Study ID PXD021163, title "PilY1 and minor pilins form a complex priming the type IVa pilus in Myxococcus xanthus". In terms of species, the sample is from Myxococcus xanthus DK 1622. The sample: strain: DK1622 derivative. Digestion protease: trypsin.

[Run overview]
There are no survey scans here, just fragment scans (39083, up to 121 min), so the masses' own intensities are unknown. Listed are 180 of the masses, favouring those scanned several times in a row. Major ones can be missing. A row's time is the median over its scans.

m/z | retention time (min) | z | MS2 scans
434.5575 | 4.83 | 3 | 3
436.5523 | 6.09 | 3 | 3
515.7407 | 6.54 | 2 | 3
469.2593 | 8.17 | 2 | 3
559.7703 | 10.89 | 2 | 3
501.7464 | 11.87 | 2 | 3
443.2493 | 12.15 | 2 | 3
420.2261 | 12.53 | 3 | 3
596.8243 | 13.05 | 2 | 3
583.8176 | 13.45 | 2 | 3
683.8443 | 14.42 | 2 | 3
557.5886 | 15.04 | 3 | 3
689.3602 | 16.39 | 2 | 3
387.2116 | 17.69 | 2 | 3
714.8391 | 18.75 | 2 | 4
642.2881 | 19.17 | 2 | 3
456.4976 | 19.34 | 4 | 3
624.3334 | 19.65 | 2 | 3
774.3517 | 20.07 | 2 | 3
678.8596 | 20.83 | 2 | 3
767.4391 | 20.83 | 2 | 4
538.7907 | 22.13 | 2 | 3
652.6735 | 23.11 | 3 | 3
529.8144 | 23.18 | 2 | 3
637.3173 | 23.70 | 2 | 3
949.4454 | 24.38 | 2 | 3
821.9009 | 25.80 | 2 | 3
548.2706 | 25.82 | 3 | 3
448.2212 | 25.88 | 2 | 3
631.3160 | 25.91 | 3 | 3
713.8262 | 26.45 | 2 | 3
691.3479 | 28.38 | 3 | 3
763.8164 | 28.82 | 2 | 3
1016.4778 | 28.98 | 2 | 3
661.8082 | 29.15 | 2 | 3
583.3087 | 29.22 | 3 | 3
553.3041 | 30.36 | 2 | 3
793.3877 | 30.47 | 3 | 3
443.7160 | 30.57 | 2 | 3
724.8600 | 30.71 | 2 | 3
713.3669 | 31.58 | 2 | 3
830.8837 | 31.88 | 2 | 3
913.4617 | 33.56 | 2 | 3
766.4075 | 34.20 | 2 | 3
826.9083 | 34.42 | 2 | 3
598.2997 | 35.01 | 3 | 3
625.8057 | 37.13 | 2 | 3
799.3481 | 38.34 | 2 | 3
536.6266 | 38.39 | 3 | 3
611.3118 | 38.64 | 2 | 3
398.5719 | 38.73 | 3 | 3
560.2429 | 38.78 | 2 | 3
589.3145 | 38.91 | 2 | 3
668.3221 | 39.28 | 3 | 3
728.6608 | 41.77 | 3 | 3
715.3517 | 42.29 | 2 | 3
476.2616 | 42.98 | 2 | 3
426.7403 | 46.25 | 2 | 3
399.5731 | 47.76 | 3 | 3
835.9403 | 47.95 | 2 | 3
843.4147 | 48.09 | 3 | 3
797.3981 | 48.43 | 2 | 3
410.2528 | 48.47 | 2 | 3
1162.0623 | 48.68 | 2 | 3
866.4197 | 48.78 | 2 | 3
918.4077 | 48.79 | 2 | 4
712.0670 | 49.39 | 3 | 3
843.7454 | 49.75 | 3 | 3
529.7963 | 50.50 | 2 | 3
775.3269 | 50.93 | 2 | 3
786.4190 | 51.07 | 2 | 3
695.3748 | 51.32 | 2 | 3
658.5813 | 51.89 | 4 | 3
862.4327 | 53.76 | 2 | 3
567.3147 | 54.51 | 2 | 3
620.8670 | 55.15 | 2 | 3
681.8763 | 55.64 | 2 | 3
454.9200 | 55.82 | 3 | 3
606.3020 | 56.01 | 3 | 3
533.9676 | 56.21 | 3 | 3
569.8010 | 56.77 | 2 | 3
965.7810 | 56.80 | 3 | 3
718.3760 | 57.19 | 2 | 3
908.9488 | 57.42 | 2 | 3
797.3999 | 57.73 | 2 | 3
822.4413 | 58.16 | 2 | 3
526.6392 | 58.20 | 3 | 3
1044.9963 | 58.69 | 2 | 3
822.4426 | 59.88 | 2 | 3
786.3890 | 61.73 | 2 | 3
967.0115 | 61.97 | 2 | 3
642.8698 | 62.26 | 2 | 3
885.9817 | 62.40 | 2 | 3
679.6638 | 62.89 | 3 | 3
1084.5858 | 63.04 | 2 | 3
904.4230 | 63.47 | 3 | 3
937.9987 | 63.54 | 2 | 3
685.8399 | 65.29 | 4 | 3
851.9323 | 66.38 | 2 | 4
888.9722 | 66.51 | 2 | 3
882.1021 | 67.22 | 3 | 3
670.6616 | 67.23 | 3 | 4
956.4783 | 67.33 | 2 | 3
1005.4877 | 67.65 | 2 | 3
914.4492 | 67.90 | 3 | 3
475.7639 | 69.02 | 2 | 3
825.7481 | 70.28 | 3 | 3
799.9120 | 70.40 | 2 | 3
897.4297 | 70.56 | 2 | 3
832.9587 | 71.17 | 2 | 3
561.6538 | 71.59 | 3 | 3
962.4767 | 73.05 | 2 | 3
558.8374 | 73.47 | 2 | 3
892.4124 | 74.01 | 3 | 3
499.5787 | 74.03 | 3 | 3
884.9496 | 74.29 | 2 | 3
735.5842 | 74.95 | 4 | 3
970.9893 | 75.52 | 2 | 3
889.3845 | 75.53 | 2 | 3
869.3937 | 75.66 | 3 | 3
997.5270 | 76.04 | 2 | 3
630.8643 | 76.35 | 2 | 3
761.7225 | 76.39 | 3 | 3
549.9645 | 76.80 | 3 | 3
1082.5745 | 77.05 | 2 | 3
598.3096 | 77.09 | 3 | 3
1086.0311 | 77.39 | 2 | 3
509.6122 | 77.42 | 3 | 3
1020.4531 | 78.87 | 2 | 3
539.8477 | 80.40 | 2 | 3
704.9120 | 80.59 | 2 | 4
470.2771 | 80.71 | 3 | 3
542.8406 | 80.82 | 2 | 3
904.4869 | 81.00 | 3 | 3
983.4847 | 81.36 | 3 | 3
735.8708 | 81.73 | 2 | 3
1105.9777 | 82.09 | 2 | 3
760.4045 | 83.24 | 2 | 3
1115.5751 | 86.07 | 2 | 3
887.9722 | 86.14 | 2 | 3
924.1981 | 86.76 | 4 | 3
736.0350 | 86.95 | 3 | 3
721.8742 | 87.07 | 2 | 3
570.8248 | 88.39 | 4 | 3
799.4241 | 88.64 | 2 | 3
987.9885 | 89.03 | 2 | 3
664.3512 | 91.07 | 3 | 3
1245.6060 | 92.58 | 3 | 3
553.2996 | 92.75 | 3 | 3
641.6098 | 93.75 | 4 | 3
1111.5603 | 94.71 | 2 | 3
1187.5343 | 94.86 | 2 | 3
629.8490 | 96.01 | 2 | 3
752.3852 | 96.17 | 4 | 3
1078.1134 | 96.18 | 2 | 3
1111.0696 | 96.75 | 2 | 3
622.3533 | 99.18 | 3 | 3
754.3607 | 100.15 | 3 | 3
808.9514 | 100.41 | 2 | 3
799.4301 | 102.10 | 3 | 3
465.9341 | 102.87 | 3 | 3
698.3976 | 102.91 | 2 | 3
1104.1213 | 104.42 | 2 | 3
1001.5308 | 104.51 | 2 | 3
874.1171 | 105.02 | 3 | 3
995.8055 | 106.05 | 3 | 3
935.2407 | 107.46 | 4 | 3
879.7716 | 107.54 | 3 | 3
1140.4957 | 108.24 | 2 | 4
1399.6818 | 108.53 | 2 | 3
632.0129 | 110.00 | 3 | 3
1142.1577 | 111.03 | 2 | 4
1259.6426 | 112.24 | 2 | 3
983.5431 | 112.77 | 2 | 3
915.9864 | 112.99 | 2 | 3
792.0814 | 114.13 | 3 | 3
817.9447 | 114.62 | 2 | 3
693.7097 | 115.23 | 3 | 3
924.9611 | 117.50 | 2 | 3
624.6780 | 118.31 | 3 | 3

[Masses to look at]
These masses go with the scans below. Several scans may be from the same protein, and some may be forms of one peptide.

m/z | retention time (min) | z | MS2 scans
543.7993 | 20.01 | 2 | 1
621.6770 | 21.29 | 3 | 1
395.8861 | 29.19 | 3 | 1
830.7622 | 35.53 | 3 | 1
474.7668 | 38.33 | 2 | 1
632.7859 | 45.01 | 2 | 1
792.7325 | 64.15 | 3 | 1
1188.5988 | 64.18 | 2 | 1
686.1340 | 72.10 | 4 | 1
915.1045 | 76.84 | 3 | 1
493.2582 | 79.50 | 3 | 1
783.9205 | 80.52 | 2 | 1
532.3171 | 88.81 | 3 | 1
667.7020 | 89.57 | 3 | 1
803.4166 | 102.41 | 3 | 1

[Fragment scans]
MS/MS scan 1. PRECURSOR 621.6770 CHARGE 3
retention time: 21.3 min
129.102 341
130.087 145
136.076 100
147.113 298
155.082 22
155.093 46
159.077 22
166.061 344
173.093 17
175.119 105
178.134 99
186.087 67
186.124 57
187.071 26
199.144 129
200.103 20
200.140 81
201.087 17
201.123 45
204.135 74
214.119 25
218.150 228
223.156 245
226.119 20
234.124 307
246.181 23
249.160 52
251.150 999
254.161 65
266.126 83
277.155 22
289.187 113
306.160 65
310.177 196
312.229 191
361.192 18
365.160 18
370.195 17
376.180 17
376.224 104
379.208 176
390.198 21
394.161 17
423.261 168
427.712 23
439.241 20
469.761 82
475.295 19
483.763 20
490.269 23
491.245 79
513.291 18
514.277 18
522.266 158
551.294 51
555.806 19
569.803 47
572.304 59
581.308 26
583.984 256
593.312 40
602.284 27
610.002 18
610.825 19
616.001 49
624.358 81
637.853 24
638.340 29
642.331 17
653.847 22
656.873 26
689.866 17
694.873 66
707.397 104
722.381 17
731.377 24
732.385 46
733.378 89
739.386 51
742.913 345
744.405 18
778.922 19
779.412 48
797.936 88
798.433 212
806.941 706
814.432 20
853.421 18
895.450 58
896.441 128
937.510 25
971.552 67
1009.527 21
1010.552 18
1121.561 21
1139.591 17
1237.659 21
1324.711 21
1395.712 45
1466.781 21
Fragment matches: b2 at 251.150 | y16++ at 806.941 | y15++ at 742.913 | y1-H2O at 129.102 | y1 at 147.113 | y17+++ at 583.984 | a2 at 223.156 | y2 at 218.150 | y16-NH3++ at 798.433 | b3 at 379.208 | y1-NH3 at 130.087 | y3 at 289.187 | y14++ at 707.397 | y16-H2O++ at 797.936 | int HQ at 266.126 | y2-H2O at 200.140 | y10 at 971.552 | int GQ at 186.087 | b13++ at 694.873 | int RP at 254.161 | y6-NH3 at 572.304 | int NV-CO at 186.124 | b5 at 551.294 | precursor-NH3+++ at 616.001 | b15-NH3++ at 779.412 | y2-NH3 at 201.123 | y13++ at 656.873 | b11++ at 581.308 | int NV at 214.119 | b12++ at 637.853 | int AT-H2O at 155.082 | int TG at 159.077 | b16-H2O++ at 814.432 | int QA at 200.103 | int GQRP at 439.241 | b15-H2O++ at 778.922 | b14++ at 744.405 | int AT at 173.093
Best match: LHQATGQRPTALNVSAAK, almost certain

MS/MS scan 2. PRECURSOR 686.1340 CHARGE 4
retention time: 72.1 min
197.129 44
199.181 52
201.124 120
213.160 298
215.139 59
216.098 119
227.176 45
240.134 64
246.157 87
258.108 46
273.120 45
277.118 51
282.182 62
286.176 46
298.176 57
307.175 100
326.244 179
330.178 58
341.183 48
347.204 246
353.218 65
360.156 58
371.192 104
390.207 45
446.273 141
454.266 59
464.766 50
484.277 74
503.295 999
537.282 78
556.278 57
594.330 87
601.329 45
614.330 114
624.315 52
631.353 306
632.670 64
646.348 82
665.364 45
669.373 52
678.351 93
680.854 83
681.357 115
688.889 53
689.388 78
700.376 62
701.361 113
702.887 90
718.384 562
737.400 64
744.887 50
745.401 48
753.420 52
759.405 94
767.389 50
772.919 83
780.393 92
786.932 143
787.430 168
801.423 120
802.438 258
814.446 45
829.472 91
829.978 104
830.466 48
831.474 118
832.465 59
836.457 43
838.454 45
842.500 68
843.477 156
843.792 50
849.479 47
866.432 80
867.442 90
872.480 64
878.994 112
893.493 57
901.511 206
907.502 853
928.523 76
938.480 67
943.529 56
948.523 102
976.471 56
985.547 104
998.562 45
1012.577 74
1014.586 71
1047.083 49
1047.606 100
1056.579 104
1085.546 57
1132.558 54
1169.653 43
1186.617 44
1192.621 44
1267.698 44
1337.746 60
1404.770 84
Fragment matches: y5 at 503.295 | b18++ at 907.502 | y7 at 718.384 | y6 at 631.353 | b2 at 213.160 | y3 at 347.204 | b3 at 326.244 | b15++ 13C at 787.430 | b16++ at 843.477 | b15++ at 786.932 | y4 at 446.273 | int LS at 201.124 | int SQ at 216.098 | y8 at 831.474 | y6-NH3 at 614.330 | y7-NH3 at 701.361 | b17++ at 878.994 | y11 at 1056.579 | y10 at 985.547 | y6-H2O++ at 307.175 | b13++ at 702.887 | y2 at 246.157 | b13 at 1404.770 | y9 at 928.523 | y10-H2O++ at 484.277 | b20++ at 1012.577 | int PALA at 353.218 | int PAL at 282.182 | y7-H2O at 700.376 | y14 at 1337.746 | y3-NH3 at 330.178 | int PLS at 298.176 | y14++ at 669.373 | int IL-CO at 199.181 | y9++ at 464.766 | y25+++ at 843.792 | b21-H2O++ at 1047.083 | b8 at 849.479 | int SVV at 286.176 | y8-NH3 at 814.446 | int SQG at 273.120 | int IL at 227.176 | b12 at 1267.698 | y12 at 1169.653
Best match: VILLGEHSVVYGHPALAGPLSQGVTAR, almost certain

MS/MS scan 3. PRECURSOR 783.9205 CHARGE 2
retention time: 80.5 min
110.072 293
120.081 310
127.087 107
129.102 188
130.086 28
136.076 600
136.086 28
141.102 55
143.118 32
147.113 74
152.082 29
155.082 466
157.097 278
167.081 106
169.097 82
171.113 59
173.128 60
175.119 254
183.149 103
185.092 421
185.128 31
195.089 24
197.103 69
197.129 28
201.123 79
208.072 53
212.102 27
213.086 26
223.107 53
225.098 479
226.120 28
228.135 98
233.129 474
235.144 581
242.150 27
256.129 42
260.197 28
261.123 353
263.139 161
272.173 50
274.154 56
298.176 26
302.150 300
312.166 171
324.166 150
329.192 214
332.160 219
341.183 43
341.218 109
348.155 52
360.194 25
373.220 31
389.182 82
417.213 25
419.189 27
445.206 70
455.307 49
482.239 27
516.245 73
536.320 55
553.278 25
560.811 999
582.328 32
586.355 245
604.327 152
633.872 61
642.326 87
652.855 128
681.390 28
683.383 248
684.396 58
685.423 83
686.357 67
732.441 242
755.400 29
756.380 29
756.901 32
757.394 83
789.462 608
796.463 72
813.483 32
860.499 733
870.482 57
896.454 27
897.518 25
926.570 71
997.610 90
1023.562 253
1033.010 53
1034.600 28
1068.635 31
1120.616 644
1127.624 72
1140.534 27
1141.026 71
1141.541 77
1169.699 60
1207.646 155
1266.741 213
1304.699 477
Fragment matches: y10++ at 560.811 | y8 at 860.499 | y10 at 1120.616 | y7 at 789.462 | imm. Y at 136.076 | a2 at 235.144 | y12 at 1304.699 | int PY-CO at 233.129 | int GP at 155.082 | int PS at 185.092 | int PY at 261.123 | imm. F at 120.081 | int PS-CO at 157.097 | y1 at 175.119 | y9 at 1023.562 | y6 at 732.441 | int PYA at 332.160 | b2 at 263.139 | y11 at 1207.646 | y11++ at 604.327 | y12++ at 652.855 | int GP-CO at 127.087 | int PS-H2O at 167.081 | int PYAG at 389.182 | int VT at 201.123 | int PSPYA at 516.245 | int PSPY at 445.206 | int VT-CO at 173.128 | y4 at 536.320 | int SPY at 348.155 | int AGP at 226.120 | int VP at 197.129 | int SPYA at 419.189 | int PVT at 298.176 | b3 at 360.194
Best match: YVPSPYAGPVTLFR, almost certain

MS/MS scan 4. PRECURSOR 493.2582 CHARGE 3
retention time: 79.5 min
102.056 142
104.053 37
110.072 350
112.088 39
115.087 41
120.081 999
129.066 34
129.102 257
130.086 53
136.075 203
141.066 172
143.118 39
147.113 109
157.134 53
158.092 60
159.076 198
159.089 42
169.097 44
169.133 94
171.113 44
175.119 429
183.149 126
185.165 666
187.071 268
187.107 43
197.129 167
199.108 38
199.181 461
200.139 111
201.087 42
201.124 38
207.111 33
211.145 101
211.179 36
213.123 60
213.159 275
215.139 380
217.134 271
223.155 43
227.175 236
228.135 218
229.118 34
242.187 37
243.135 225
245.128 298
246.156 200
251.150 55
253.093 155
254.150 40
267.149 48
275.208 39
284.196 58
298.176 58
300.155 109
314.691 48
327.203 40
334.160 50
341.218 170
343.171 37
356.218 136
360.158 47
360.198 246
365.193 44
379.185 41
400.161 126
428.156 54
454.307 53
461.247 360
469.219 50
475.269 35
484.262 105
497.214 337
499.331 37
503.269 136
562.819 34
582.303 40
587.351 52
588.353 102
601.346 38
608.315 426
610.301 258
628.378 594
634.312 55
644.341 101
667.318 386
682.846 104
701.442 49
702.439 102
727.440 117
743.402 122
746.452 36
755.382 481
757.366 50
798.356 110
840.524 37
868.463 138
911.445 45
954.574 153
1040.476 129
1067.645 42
Fragment matches: imm. F at 120.081 | y7 at 755.382 | y1 at 175.119 | y6 at 608.315 | y5 at 461.247 | imm. H at 110.072 | int PFDH at 497.214 | b5 at 610.301 | y4 at 360.198 | y2 at 246.156 | y8 at 868.463 | y9++ at 503.269 | int FDH at 400.161 | a2 at 183.149 | y12++ at 682.846 | b2 at 211.145 | y1-NH3 at 158.092 | y11++ at 634.312 | int PFDHIF at 757.366 | int PFD at 360.158 | a5 at 582.303 | imm. R-NH3 at 112.088 | y4-NH3 at 343.171
Best match: LPFDHIFFTGGAR, almost certain

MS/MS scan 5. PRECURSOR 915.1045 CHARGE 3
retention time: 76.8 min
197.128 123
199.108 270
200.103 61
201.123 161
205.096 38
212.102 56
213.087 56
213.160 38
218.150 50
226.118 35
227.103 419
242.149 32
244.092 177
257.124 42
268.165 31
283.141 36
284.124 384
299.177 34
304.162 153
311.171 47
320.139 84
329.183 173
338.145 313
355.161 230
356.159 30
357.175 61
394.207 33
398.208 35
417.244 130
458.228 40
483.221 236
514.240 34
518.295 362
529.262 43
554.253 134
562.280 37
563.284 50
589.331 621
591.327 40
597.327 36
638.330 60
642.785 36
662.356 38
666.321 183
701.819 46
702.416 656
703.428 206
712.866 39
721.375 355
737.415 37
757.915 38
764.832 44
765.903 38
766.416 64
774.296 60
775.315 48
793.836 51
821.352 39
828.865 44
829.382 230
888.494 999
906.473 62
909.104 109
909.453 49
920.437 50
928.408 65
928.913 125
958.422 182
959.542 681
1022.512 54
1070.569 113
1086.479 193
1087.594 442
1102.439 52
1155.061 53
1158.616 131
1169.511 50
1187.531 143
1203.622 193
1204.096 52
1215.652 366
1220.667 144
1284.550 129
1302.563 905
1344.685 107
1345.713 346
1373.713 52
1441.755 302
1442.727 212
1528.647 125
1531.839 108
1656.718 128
Fragment matches: y7 at 888.494 | b11 at 1302.563 | y8 at 959.542 | y6 at 702.416 | y5 at 589.331 | y9 at 1087.594 | int PE at 227.103 | int PEG at 284.124 | y11 at 1215.652 | y4 at 518.295 | y13++ at 721.375 | int EAH at 338.145 | y13 at 1441.755 | int PE-CO at 199.108 | int PEGAQ at 483.221 | b7 at 829.382 | int PEGA at 355.161 | b9 at 1086.479 | b6 at 666.321 | b8 at 958.422 | b3 at 329.183 | b2 at 201.123 | y2 at 304.162 | b10 at 1187.531 | y10 at 1158.616 | y3 at 417.244 | b11-H2O at 1284.550 | b15 at 1656.718 | b13 at 1528.647 | b17++ 13C at 928.913 | y9-NH3 at 1070.569 | precursor-H2O+++ at 909.104 | y12 at 1344.685 | b17++ at 928.408 | int AQ at 200.103 | a6 at 638.330 | int DP at 213.087 | b10-H2O at 1169.511 | b3-H2O at 311.171 | b13++ at 764.832 | b15++ at 828.865 | b5 at 529.262 | int GAQ at 257.124 | b4 at 458.228 | y13-NH3++ at 712.866 | b11-H2O++ at 642.785 | int IQ at 242.149
Best match: SIQEAHYEQTDPEGAQAWLATIER, almost certain

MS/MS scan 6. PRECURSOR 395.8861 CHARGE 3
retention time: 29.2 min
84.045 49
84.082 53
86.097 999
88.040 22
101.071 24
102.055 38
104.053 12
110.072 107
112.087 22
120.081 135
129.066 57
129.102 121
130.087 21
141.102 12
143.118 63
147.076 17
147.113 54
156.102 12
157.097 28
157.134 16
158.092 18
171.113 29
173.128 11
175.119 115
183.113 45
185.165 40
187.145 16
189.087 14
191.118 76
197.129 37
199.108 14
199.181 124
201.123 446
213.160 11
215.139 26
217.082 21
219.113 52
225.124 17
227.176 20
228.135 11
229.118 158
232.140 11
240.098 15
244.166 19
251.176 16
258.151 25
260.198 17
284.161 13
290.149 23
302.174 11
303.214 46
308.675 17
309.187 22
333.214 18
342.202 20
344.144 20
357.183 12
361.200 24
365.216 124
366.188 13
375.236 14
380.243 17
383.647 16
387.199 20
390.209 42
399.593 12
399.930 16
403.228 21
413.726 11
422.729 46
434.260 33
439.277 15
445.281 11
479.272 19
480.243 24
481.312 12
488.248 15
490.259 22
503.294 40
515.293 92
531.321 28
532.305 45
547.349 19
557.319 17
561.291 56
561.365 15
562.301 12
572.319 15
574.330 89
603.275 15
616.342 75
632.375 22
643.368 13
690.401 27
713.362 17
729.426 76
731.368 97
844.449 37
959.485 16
Fragment matches: no assignments
Best match: no reliable match
Seems to contain ions of: AGVIDPTKVER, 3+, precursor 395.56. Ions: b2 at 129.066 | y1 at 175.119 | b3 at 228.135 | y3 at 403.228 | y4 at 531.321 | y5 at 632.375 | y6 at 729.426 | y7 at 844.449

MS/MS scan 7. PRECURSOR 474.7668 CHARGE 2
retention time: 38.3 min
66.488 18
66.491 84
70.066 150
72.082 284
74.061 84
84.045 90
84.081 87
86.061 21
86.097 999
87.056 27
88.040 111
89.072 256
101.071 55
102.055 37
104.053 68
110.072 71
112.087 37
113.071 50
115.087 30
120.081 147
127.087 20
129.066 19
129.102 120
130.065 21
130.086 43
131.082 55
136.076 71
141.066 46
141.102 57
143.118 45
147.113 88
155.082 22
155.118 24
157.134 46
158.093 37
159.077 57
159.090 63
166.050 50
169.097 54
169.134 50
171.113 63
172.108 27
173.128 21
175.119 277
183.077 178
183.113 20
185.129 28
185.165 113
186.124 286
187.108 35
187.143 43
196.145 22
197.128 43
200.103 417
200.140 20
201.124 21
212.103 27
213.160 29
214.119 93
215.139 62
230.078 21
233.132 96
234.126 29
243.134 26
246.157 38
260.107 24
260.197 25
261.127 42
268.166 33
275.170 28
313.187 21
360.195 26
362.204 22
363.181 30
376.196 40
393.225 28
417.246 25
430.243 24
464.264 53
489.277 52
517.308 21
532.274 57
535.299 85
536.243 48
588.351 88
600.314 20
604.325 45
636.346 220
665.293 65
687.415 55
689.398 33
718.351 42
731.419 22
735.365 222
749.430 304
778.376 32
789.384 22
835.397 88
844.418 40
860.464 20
Fragment matches: imm. L/I at 86.097 | b2 at 200.103 | y7 at 749.430 | y1 at 175.119 | y6 at 636.346 | b2-NH3 at 183.077 | imm. F at 120.081 | imm. Q-NH3 at 84.045 | y5 at 535.299 | imm. T at 74.061 | imm. Q at 101.071 | y4 at 464.264 | y3-NH3 at 376.196 | y2 at 246.157 | y1-NH3 at 158.093 | imm. R-NH3 at 112.087 | y3 at 393.225 | a2 at 172.108 | y8-H2O++ at 430.243 | y7-H2O at 731.419 | b3 at 313.187 | y8-NH3 at 860.464
Best match: AQLTAAFAR, almost certain

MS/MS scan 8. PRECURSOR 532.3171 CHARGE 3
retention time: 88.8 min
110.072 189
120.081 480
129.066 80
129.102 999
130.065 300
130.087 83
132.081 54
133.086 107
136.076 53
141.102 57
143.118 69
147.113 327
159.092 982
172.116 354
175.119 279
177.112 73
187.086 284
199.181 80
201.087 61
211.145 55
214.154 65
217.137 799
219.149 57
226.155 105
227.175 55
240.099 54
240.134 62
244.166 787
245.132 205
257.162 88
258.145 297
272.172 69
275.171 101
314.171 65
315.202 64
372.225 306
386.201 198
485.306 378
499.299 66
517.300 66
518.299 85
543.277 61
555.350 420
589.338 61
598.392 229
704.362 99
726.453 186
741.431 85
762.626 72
Fragment matches: y1-H2O at 129.102 | imm. W at 159.092 | y2 at 244.166 | b5 at 555.350 | y5 at 485.306 | y1 at 147.113 | y4 at 372.225 | y6 at 598.392 | y7 at 726.453 | y2-H2O at 226.155 | b6 at 741.431 | y1-NH3 at 130.087 | int LAE at 314.171 | y3 at 315.202
Best match: KLAELWQQLLGAPK, almost certain

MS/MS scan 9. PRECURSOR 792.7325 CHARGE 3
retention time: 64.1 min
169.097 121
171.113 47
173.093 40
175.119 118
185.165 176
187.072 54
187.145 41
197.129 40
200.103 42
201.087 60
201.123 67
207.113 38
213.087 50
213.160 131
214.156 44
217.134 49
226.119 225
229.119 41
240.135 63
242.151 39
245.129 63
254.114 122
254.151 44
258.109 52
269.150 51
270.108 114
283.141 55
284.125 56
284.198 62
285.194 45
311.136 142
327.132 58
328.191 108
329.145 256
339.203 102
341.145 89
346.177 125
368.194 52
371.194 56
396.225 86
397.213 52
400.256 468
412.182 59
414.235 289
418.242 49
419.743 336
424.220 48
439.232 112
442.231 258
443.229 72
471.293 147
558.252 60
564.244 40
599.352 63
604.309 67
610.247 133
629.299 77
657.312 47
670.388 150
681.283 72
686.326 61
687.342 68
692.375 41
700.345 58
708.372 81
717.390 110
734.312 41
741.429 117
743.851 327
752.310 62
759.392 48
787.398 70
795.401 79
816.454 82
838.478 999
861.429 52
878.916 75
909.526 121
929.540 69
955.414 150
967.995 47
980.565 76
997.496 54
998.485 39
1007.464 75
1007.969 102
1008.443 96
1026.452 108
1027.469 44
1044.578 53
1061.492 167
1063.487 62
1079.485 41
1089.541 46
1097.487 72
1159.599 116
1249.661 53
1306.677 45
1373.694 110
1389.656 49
Fragment matches: y9 at 838.478 | y4 at 400.256 | y9++ at 419.743 | a5 at 414.235 | b5 at 442.231 | b4 at 329.145 | int AGP at 226.119 | y7 at 670.388 | y5 at 471.293 | b4-H2O at 311.136 | int PFT at 346.177 | b3-H2O at 254.114 | y10 at 909.526 | y8 at 741.429 | int PGD at 270.108 | int PAAQA at 439.232 | int AGIP at 339.203 | int PDAG at 341.145 | y18++ at 795.401 | y11 at 980.565 | int PFTP at 443.229 | b8 at 787.398 | int AAP at 240.135 | y6 at 599.352 | b2 at 201.087 | int PGDAA at 412.182 | int GPGD at 327.132 | int PDA at 284.125 | int AGPG at 283.141 | y14 at 1249.661 | int DAA at 258.109 | int PAAQ at 368.194 | b5-H2O at 424.220 | y21++ at 967.995 | y15 at 1306.677 | y3-H2O at 285.194 | int PGV at 254.151 | int AAG at 200.103 | a2 at 173.093 | int AGI at 242.151
Best match: EAAGIPFTPDAGPGDAAPAAQAPGVK, almost certain
Likely interfering peptide: VLDVDDLVIADKDR, 2+, precursor 793.43. Ions: y1 at 175.119 | b2 at 213.160 | y3 at 418.242 | y5 at 604.309 | b6 at 657.312 | y6 at 717.390 | y7 at 816.454 | y8 at 929.540 | y10 at 1159.599 | y12 at 1373.694

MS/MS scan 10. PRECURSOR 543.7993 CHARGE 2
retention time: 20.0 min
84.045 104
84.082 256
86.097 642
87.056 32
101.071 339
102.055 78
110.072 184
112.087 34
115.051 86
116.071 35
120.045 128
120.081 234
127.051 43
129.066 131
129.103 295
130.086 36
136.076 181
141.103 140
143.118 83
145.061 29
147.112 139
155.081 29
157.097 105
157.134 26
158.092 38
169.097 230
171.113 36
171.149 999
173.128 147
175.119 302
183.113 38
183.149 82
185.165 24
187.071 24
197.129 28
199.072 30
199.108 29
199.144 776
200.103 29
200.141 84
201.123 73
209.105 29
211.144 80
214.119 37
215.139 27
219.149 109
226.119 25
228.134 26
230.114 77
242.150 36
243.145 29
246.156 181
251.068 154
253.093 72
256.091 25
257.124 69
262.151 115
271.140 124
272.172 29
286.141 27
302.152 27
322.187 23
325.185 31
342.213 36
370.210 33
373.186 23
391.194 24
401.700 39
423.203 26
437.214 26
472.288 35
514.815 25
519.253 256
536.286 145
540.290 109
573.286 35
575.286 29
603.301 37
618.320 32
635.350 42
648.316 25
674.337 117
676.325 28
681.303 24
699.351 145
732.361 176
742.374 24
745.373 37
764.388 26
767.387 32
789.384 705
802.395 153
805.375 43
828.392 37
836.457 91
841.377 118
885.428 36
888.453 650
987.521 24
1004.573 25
Fragment matches: a2 at 171.149 | b2 at 199.144 | y9 at 789.384 | y10 at 888.453 | y1 at 175.119 | y5 at 519.253 | y8 at 732.361 | int VGGG at 271.140 | y2 at 262.151 | imm. E-H2O at 84.045 | imm. E at 102.055 | y1-NH3 at 158.092 | int VGG at 214.119 | imm. R-NH3 at 112.087 | y6 at 618.320 | int VGA at 228.134 | y11 at 987.521 | y3 at 391.194 | y3-H2O at 373.186
Best match: VVVGGGVGAESR, almost certain
Likely interfering peptide: GDLGAAGSHFR, 2+, precursor 544.27. Ions: b3 at 286.141 | y2 at 322.187 | y5 at 603.301 | y6 at 674.337 | y7 at 745.373 | y8 at 802.395

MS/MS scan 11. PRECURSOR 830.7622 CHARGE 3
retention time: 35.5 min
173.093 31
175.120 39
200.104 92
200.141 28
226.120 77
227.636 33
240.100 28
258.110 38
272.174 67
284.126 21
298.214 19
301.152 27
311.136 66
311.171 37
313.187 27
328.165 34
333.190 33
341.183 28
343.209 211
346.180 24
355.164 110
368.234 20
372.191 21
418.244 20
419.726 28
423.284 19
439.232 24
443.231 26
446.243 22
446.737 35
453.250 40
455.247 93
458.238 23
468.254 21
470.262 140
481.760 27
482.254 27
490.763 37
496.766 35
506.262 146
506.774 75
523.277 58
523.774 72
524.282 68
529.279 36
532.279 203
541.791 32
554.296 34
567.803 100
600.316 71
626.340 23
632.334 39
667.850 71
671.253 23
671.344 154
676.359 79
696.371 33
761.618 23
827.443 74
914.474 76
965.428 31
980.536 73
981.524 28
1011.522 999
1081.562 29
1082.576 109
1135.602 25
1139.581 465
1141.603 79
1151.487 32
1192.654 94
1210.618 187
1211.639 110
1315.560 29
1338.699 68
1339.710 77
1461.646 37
Fragment matches: y11 at 1011.522 | y13 at 1139.581 | y3 at 343.209 | b12-H2O++ at 532.279 | y14 at 1210.618 | y7 at 671.344 | y11++ at 506.262 | int ADAP at 355.164 | y12 at 1082.576 | b13-H2O++ at 567.803 | b10++ at 455.247 | int AQ at 200.104 | b15++ at 676.359 | int GAP at 226.120 | y15 13C at 1339.710 | y10 at 914.474 | y9 at 827.443 | b15-NH3++ at 667.850 | y6 at 600.316 | y15 at 1338.699 | y2 at 272.174 | b3-H2O at 311.136 | int PAAAAA at 453.250 | y1 at 175.120 | b2 at 258.110 | int PAAA at 311.171 | b11++ at 490.763 | y5 at 529.279 | b10-NH3++ at 446.737 | int AQAG at 328.165 | b5 at 554.296 | b7 at 696.371 | y12++ at 541.791 | int AT at 173.093 | b12 at 1081.562 | b2-H2O at 240.100 | b23++ at 981.524 | int AK at 200.141 | int PSGV at 341.183 | b9++ at 419.726 | b11-NH3++ at 482.254 | int VAAA at 313.187 | b11-H2O++ at 481.760 | a3 at 301.152 | b4-H2O at 439.232 | y4 at 458.238 | b10-H2O++ at 446.243 | int DAP at 284.126 | int ATAQ at 372.191 | int AKPA at 368.234
Best match: QEAKPAAAAAATAQAGAPSGVAAADAPR, almost certain

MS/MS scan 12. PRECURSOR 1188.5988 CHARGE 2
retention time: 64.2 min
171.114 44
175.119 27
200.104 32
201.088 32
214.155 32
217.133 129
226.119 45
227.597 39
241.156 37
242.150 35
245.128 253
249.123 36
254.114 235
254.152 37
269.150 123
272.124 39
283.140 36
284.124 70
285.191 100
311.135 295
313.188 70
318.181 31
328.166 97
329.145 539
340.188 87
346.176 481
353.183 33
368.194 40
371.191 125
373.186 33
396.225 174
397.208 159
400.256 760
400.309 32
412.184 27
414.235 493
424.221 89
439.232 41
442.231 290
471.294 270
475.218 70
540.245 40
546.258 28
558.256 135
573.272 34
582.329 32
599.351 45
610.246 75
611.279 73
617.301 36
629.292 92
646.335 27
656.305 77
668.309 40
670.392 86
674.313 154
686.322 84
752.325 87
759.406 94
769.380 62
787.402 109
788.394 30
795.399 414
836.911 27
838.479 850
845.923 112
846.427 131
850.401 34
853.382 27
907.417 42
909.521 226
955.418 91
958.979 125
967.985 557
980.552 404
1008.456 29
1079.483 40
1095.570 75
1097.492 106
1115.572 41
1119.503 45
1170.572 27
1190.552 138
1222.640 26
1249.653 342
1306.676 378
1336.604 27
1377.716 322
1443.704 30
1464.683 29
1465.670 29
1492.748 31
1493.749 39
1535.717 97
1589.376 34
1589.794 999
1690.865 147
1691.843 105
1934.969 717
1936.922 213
Same neutral mass as scan 9, at another charge and at about the same time. Recurring here: that scan's y7, y9, y10, y11, y14, y15, y18++ and y21++.
Fragment matches: y18 at 1589.794 | y9 at 838.479 | y4 at 400.256 | y21 at 1934.969 | y21++ at 967.985 | b4 at 329.145 | a5 at 414.235 | int PFT at 346.176 | y18++ at 795.399 | y11 at 980.552 | y15 at 1306.676 | y14 at 1249.653 | y16 at 1377.716 | b4-H2O at 311.135 | b5 at 442.231 | y5 at 471.294 | int PF at 245.128 | b3-H2O at 254.114 | y10 at 909.521 | int PFTPD at 558.256 | y19++ 13C at 846.427 | int PF-CO at 217.133 | y21-H2O++ at 958.979 | y19++ at 845.923 | b8 at 787.402 | y3-H2O at 285.191 | int PFT-H2O at 328.166 | a8 at 759.406 | int PFTPDA at 629.292 | b5-H2O at 424.221 | y7 at 670.392 | y12 at 1095.570 | int PDA at 284.124 | int AAGI at 313.188 | b8-H2O at 769.380 | int AGP at 226.119 | y6 at 599.351 | int GI at 171.114 | int PAAQA at 439.232 | y25-NH3++ at 1115.572 | int PAAQ at 368.194 | y17 13C at 1493.749 | b3 at 272.124 | int PGV at 254.152 | int FT at 249.123 | int AGPG at 283.140 | int AGI at 242.150 | b2 at 201.088 | y6-NH3 at 582.329 | int AQ at 200.104 | y17 at 1492.748 | int PGDAA at 412.184 | y19-H2O++ at 836.911
Best match: EAAGIPFTPDAGPGDAAPAAQAPGVK, almost certain

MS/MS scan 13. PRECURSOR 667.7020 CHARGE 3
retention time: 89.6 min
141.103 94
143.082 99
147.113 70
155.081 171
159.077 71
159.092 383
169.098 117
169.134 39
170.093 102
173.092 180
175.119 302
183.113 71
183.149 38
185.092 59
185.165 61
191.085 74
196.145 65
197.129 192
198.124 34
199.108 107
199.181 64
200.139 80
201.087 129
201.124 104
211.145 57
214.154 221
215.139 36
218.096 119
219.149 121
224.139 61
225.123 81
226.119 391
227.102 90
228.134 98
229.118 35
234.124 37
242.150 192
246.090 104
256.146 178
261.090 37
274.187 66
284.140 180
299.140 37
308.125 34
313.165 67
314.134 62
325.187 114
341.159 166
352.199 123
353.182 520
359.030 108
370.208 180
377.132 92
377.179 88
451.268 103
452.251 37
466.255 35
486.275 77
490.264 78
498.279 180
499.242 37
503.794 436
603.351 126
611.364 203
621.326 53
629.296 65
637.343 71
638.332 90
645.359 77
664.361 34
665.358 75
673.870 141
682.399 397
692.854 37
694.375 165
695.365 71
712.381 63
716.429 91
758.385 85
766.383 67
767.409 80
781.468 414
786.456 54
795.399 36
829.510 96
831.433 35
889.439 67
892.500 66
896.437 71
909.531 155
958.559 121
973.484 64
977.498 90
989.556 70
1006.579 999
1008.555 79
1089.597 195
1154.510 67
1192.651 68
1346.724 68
Fragment matches: y9 at 1006.579 | b3-NH3 at 353.182 | y9++ at 503.794 | y7 at 781.468 | y6 at 682.399 | int PQ at 226.119 | imm. W at 159.092 | y1 at 175.119 | a2 at 214.154 | y5 at 611.364 | b2 at 242.150 | int PW at 284.140 | b3 at 370.208 | y4 at 498.279 | int PW-CO at 256.146 | int GP at 155.081 | int WGP at 341.159 | y8 at 909.531 | y12++ at 673.870 | b3-H2O at 352.199 | int PQV at 325.187 | int LS at 201.124 | b4-H2O at 451.268 | int QV at 228.134 | b5-NH3 at 638.332 | b8-H2O at 977.498 | b2-NH3 at 225.123 | int QV-CO at 200.139 | y11++ at 645.359 | y12-NH3++ at 665.358 | b5-H2O at 637.343 | int LS-H2O at 183.113 | y9-NH3 at 989.556 | y12 at 1346.724 | y10 at 1192.651 | y2 at 274.187 | y8-NH3 at 892.500 | b6 at 712.381 | b2-H2O at 224.139 | b4-NH3 at 452.251 | int PQ-CO at 198.124
Best match: QLQVWGPWPQVALSHVR, almost certain
Likely interfering peptide: NMMELILISDR, 2+, precursor 667.85. Ions: b2 at 246.090 | b3 at 377.132 | y3 at 377.179 | y4 at 490.264 | y6 at 716.429 | y7 at 829.510 | y8 at 958.559 | y9 at 1089.597

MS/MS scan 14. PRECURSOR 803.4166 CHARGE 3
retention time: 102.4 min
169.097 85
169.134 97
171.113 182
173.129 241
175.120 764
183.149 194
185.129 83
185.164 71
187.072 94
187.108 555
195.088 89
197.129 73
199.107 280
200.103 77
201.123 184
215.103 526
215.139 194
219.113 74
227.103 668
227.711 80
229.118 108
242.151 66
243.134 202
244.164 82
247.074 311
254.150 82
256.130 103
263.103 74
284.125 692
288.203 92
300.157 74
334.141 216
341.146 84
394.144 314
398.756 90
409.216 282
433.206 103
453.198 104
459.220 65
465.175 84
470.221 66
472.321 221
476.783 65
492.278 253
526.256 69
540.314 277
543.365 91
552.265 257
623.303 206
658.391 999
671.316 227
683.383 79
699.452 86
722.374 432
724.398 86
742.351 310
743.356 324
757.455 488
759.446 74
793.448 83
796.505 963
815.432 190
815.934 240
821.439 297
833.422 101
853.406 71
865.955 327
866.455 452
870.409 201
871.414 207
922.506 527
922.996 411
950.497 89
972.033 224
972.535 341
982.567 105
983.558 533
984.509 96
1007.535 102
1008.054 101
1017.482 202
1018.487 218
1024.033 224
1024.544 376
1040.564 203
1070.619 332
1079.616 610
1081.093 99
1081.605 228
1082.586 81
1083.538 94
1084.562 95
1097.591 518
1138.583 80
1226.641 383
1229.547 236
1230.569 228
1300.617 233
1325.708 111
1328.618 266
Fragment matches: y6 at 658.391 | y1 at 175.120 | int GPE at 284.125 | a2 at 187.108 | y9 at 983.558 | b2 at 215.103 | y11 at 1097.591 | y7 at 757.455 | y12 at 1226.641 | int PPEEV at 552.265 | y9++ at 492.278 | y20++ at 1024.033 | y4 at 472.321 | int PPEEVA at 623.303 | y10 at 1040.564 | y13 at 1325.708 | int PPEE at 453.198 | b10 at 1083.538 | y2 at 288.203 | int EGGP at 341.146 | y22-NH3++ at 1138.583 | int EVA at 300.157 | b4 at 459.220
Best match: DVFPPEEVAVVEGGPEVGEALLR, almost certain
Likely interfering peptide: FDAQLTEDEPELFQAFDAYR, 3+, precursor 802.37. Ions: b2 at 263.103 | b3 at 334.141 | y3 at 409.216 | y5 at 671.316 | y6 at 742.351 | y7 at 870.409 | y8 at 1017.482

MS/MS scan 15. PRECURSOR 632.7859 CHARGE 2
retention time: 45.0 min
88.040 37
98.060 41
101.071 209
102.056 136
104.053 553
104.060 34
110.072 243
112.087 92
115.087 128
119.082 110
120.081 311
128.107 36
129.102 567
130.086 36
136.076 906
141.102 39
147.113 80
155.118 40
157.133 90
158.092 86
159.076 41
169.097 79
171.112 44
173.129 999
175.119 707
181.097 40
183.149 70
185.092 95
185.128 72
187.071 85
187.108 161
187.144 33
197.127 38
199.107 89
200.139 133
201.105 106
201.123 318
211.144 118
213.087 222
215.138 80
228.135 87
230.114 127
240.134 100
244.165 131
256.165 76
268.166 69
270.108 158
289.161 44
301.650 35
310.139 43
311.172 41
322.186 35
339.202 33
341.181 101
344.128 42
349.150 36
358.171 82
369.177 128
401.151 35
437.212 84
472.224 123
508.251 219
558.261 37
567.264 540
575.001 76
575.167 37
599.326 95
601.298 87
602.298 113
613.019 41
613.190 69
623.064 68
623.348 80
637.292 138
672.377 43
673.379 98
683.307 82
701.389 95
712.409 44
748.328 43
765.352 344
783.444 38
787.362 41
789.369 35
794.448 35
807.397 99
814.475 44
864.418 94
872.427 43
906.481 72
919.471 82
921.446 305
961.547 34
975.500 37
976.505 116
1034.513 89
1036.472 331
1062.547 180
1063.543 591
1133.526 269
Fragment matches: y1 at 175.119 | imm. M at 104.053 | y10++ at 567.264 | y6 at 765.352 | y9 at 1036.472 | imm. F at 120.081 | y8 at 921.446 | y10 at 1133.526 | y4 at 508.251 | imm. Q at 101.071 | int PDG at 270.108 | y5 at 637.292 | imm. E at 102.056 | int PDGV at 369.177 | a2 at 201.105 | y7 at 864.418 | imm. R-NH3 at 112.087 | y1-NH3 at 158.092 | y3 at 437.212 | y6-NH3 at 748.328 | y5-H2O++ at 310.139 | b3 at 344.128 | imm. D at 88.040 | y10-H2O++ at 558.261 | b4 at 401.151
Best match: MPDGVQEAFDR, almost certain

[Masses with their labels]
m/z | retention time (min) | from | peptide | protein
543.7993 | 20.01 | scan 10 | VVVGGGVGAESR | Aldehyde dehydrogenase (Q1DEN0)
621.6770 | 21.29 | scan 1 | LHQATGQRPTALNVSAAK | Polyketide/non-ribosomal peptide synthetase (Q1D8K8)
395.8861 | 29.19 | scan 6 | unassigned | -
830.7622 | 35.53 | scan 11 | QEAKPAAAAAATAQAGAPSGVAAADAPR | Polyketide/non-ribosomal peptide synthetase (Q1D8K8)
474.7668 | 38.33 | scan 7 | AQLTAAFAR | mvk
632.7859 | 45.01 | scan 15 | MPDGVQEAFDR | Aldehyde dehydrogenase (Q1DEN0)
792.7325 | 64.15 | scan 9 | EAAGIPFTPDAGPGDAAPAAQAPGVK | Polyketide/non-ribosomal peptide synthetase (Q1D8K8)
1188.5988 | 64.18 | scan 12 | EAAGIPFTPDAGPGDAAPAAQAPGVK | Polyketide/non-ribosomal peptide synthetase (Q1D8K8)
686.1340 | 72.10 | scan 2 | VILLGEHSVVYGHPALAGPLSQGVTAR | mvk
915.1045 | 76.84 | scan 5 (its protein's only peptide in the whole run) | SIQEAHYEQTDPEGAQAWLATIER | Methyltransferase (Q1DEH3) (rests on one peptide)
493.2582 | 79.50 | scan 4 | LPFDHIFFTGGAR | Aldehyde dehydrogenase (Q1DEN0)
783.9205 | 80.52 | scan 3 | YVPSPYAGPVTLFR | Polyketide/non-ribosomal peptide synthetase (Q1D8K8)
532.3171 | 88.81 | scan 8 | KLAELWQQLLGAPK | Polyketide/non-ribosomal peptide synthetase (Q1D8K8)
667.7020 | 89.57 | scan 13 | QLQVWGPWPQVALSHVR | Polyketide/non-ribosomal peptide synthetase (Q1D8K8)
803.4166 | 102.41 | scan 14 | DVFPPEEVAVVEGGPEVGEALLR | Aldehyde dehydrogenase (Q1DEN0)

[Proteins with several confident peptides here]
- Scans 1, 3, 8, 9, 11, 12 and 13: 6 peptides of Polyketide/non-ribosomal peptide synthetase (MXAN_2798, Q1D8K8). These scans cover residues 1460-1477, 1571-1587, 1684-1711, 1717-1730, 1782-1807 and 2005-2018 of its 2088 residues.
- Scans 2 and 7: 2 peptides of mevalonate kinase (mvk, Q1D2E9). These scans cover residues 16-42 and 63-71 of its 310 residues.
- Scans 4, 10, 14 and 15: 4 peptides of Aldehyde dehydrogenase (MXAN_0625, Q1DEN0). These scans cover residues 11-21, 167-202 and 322-333 of its 479 residues.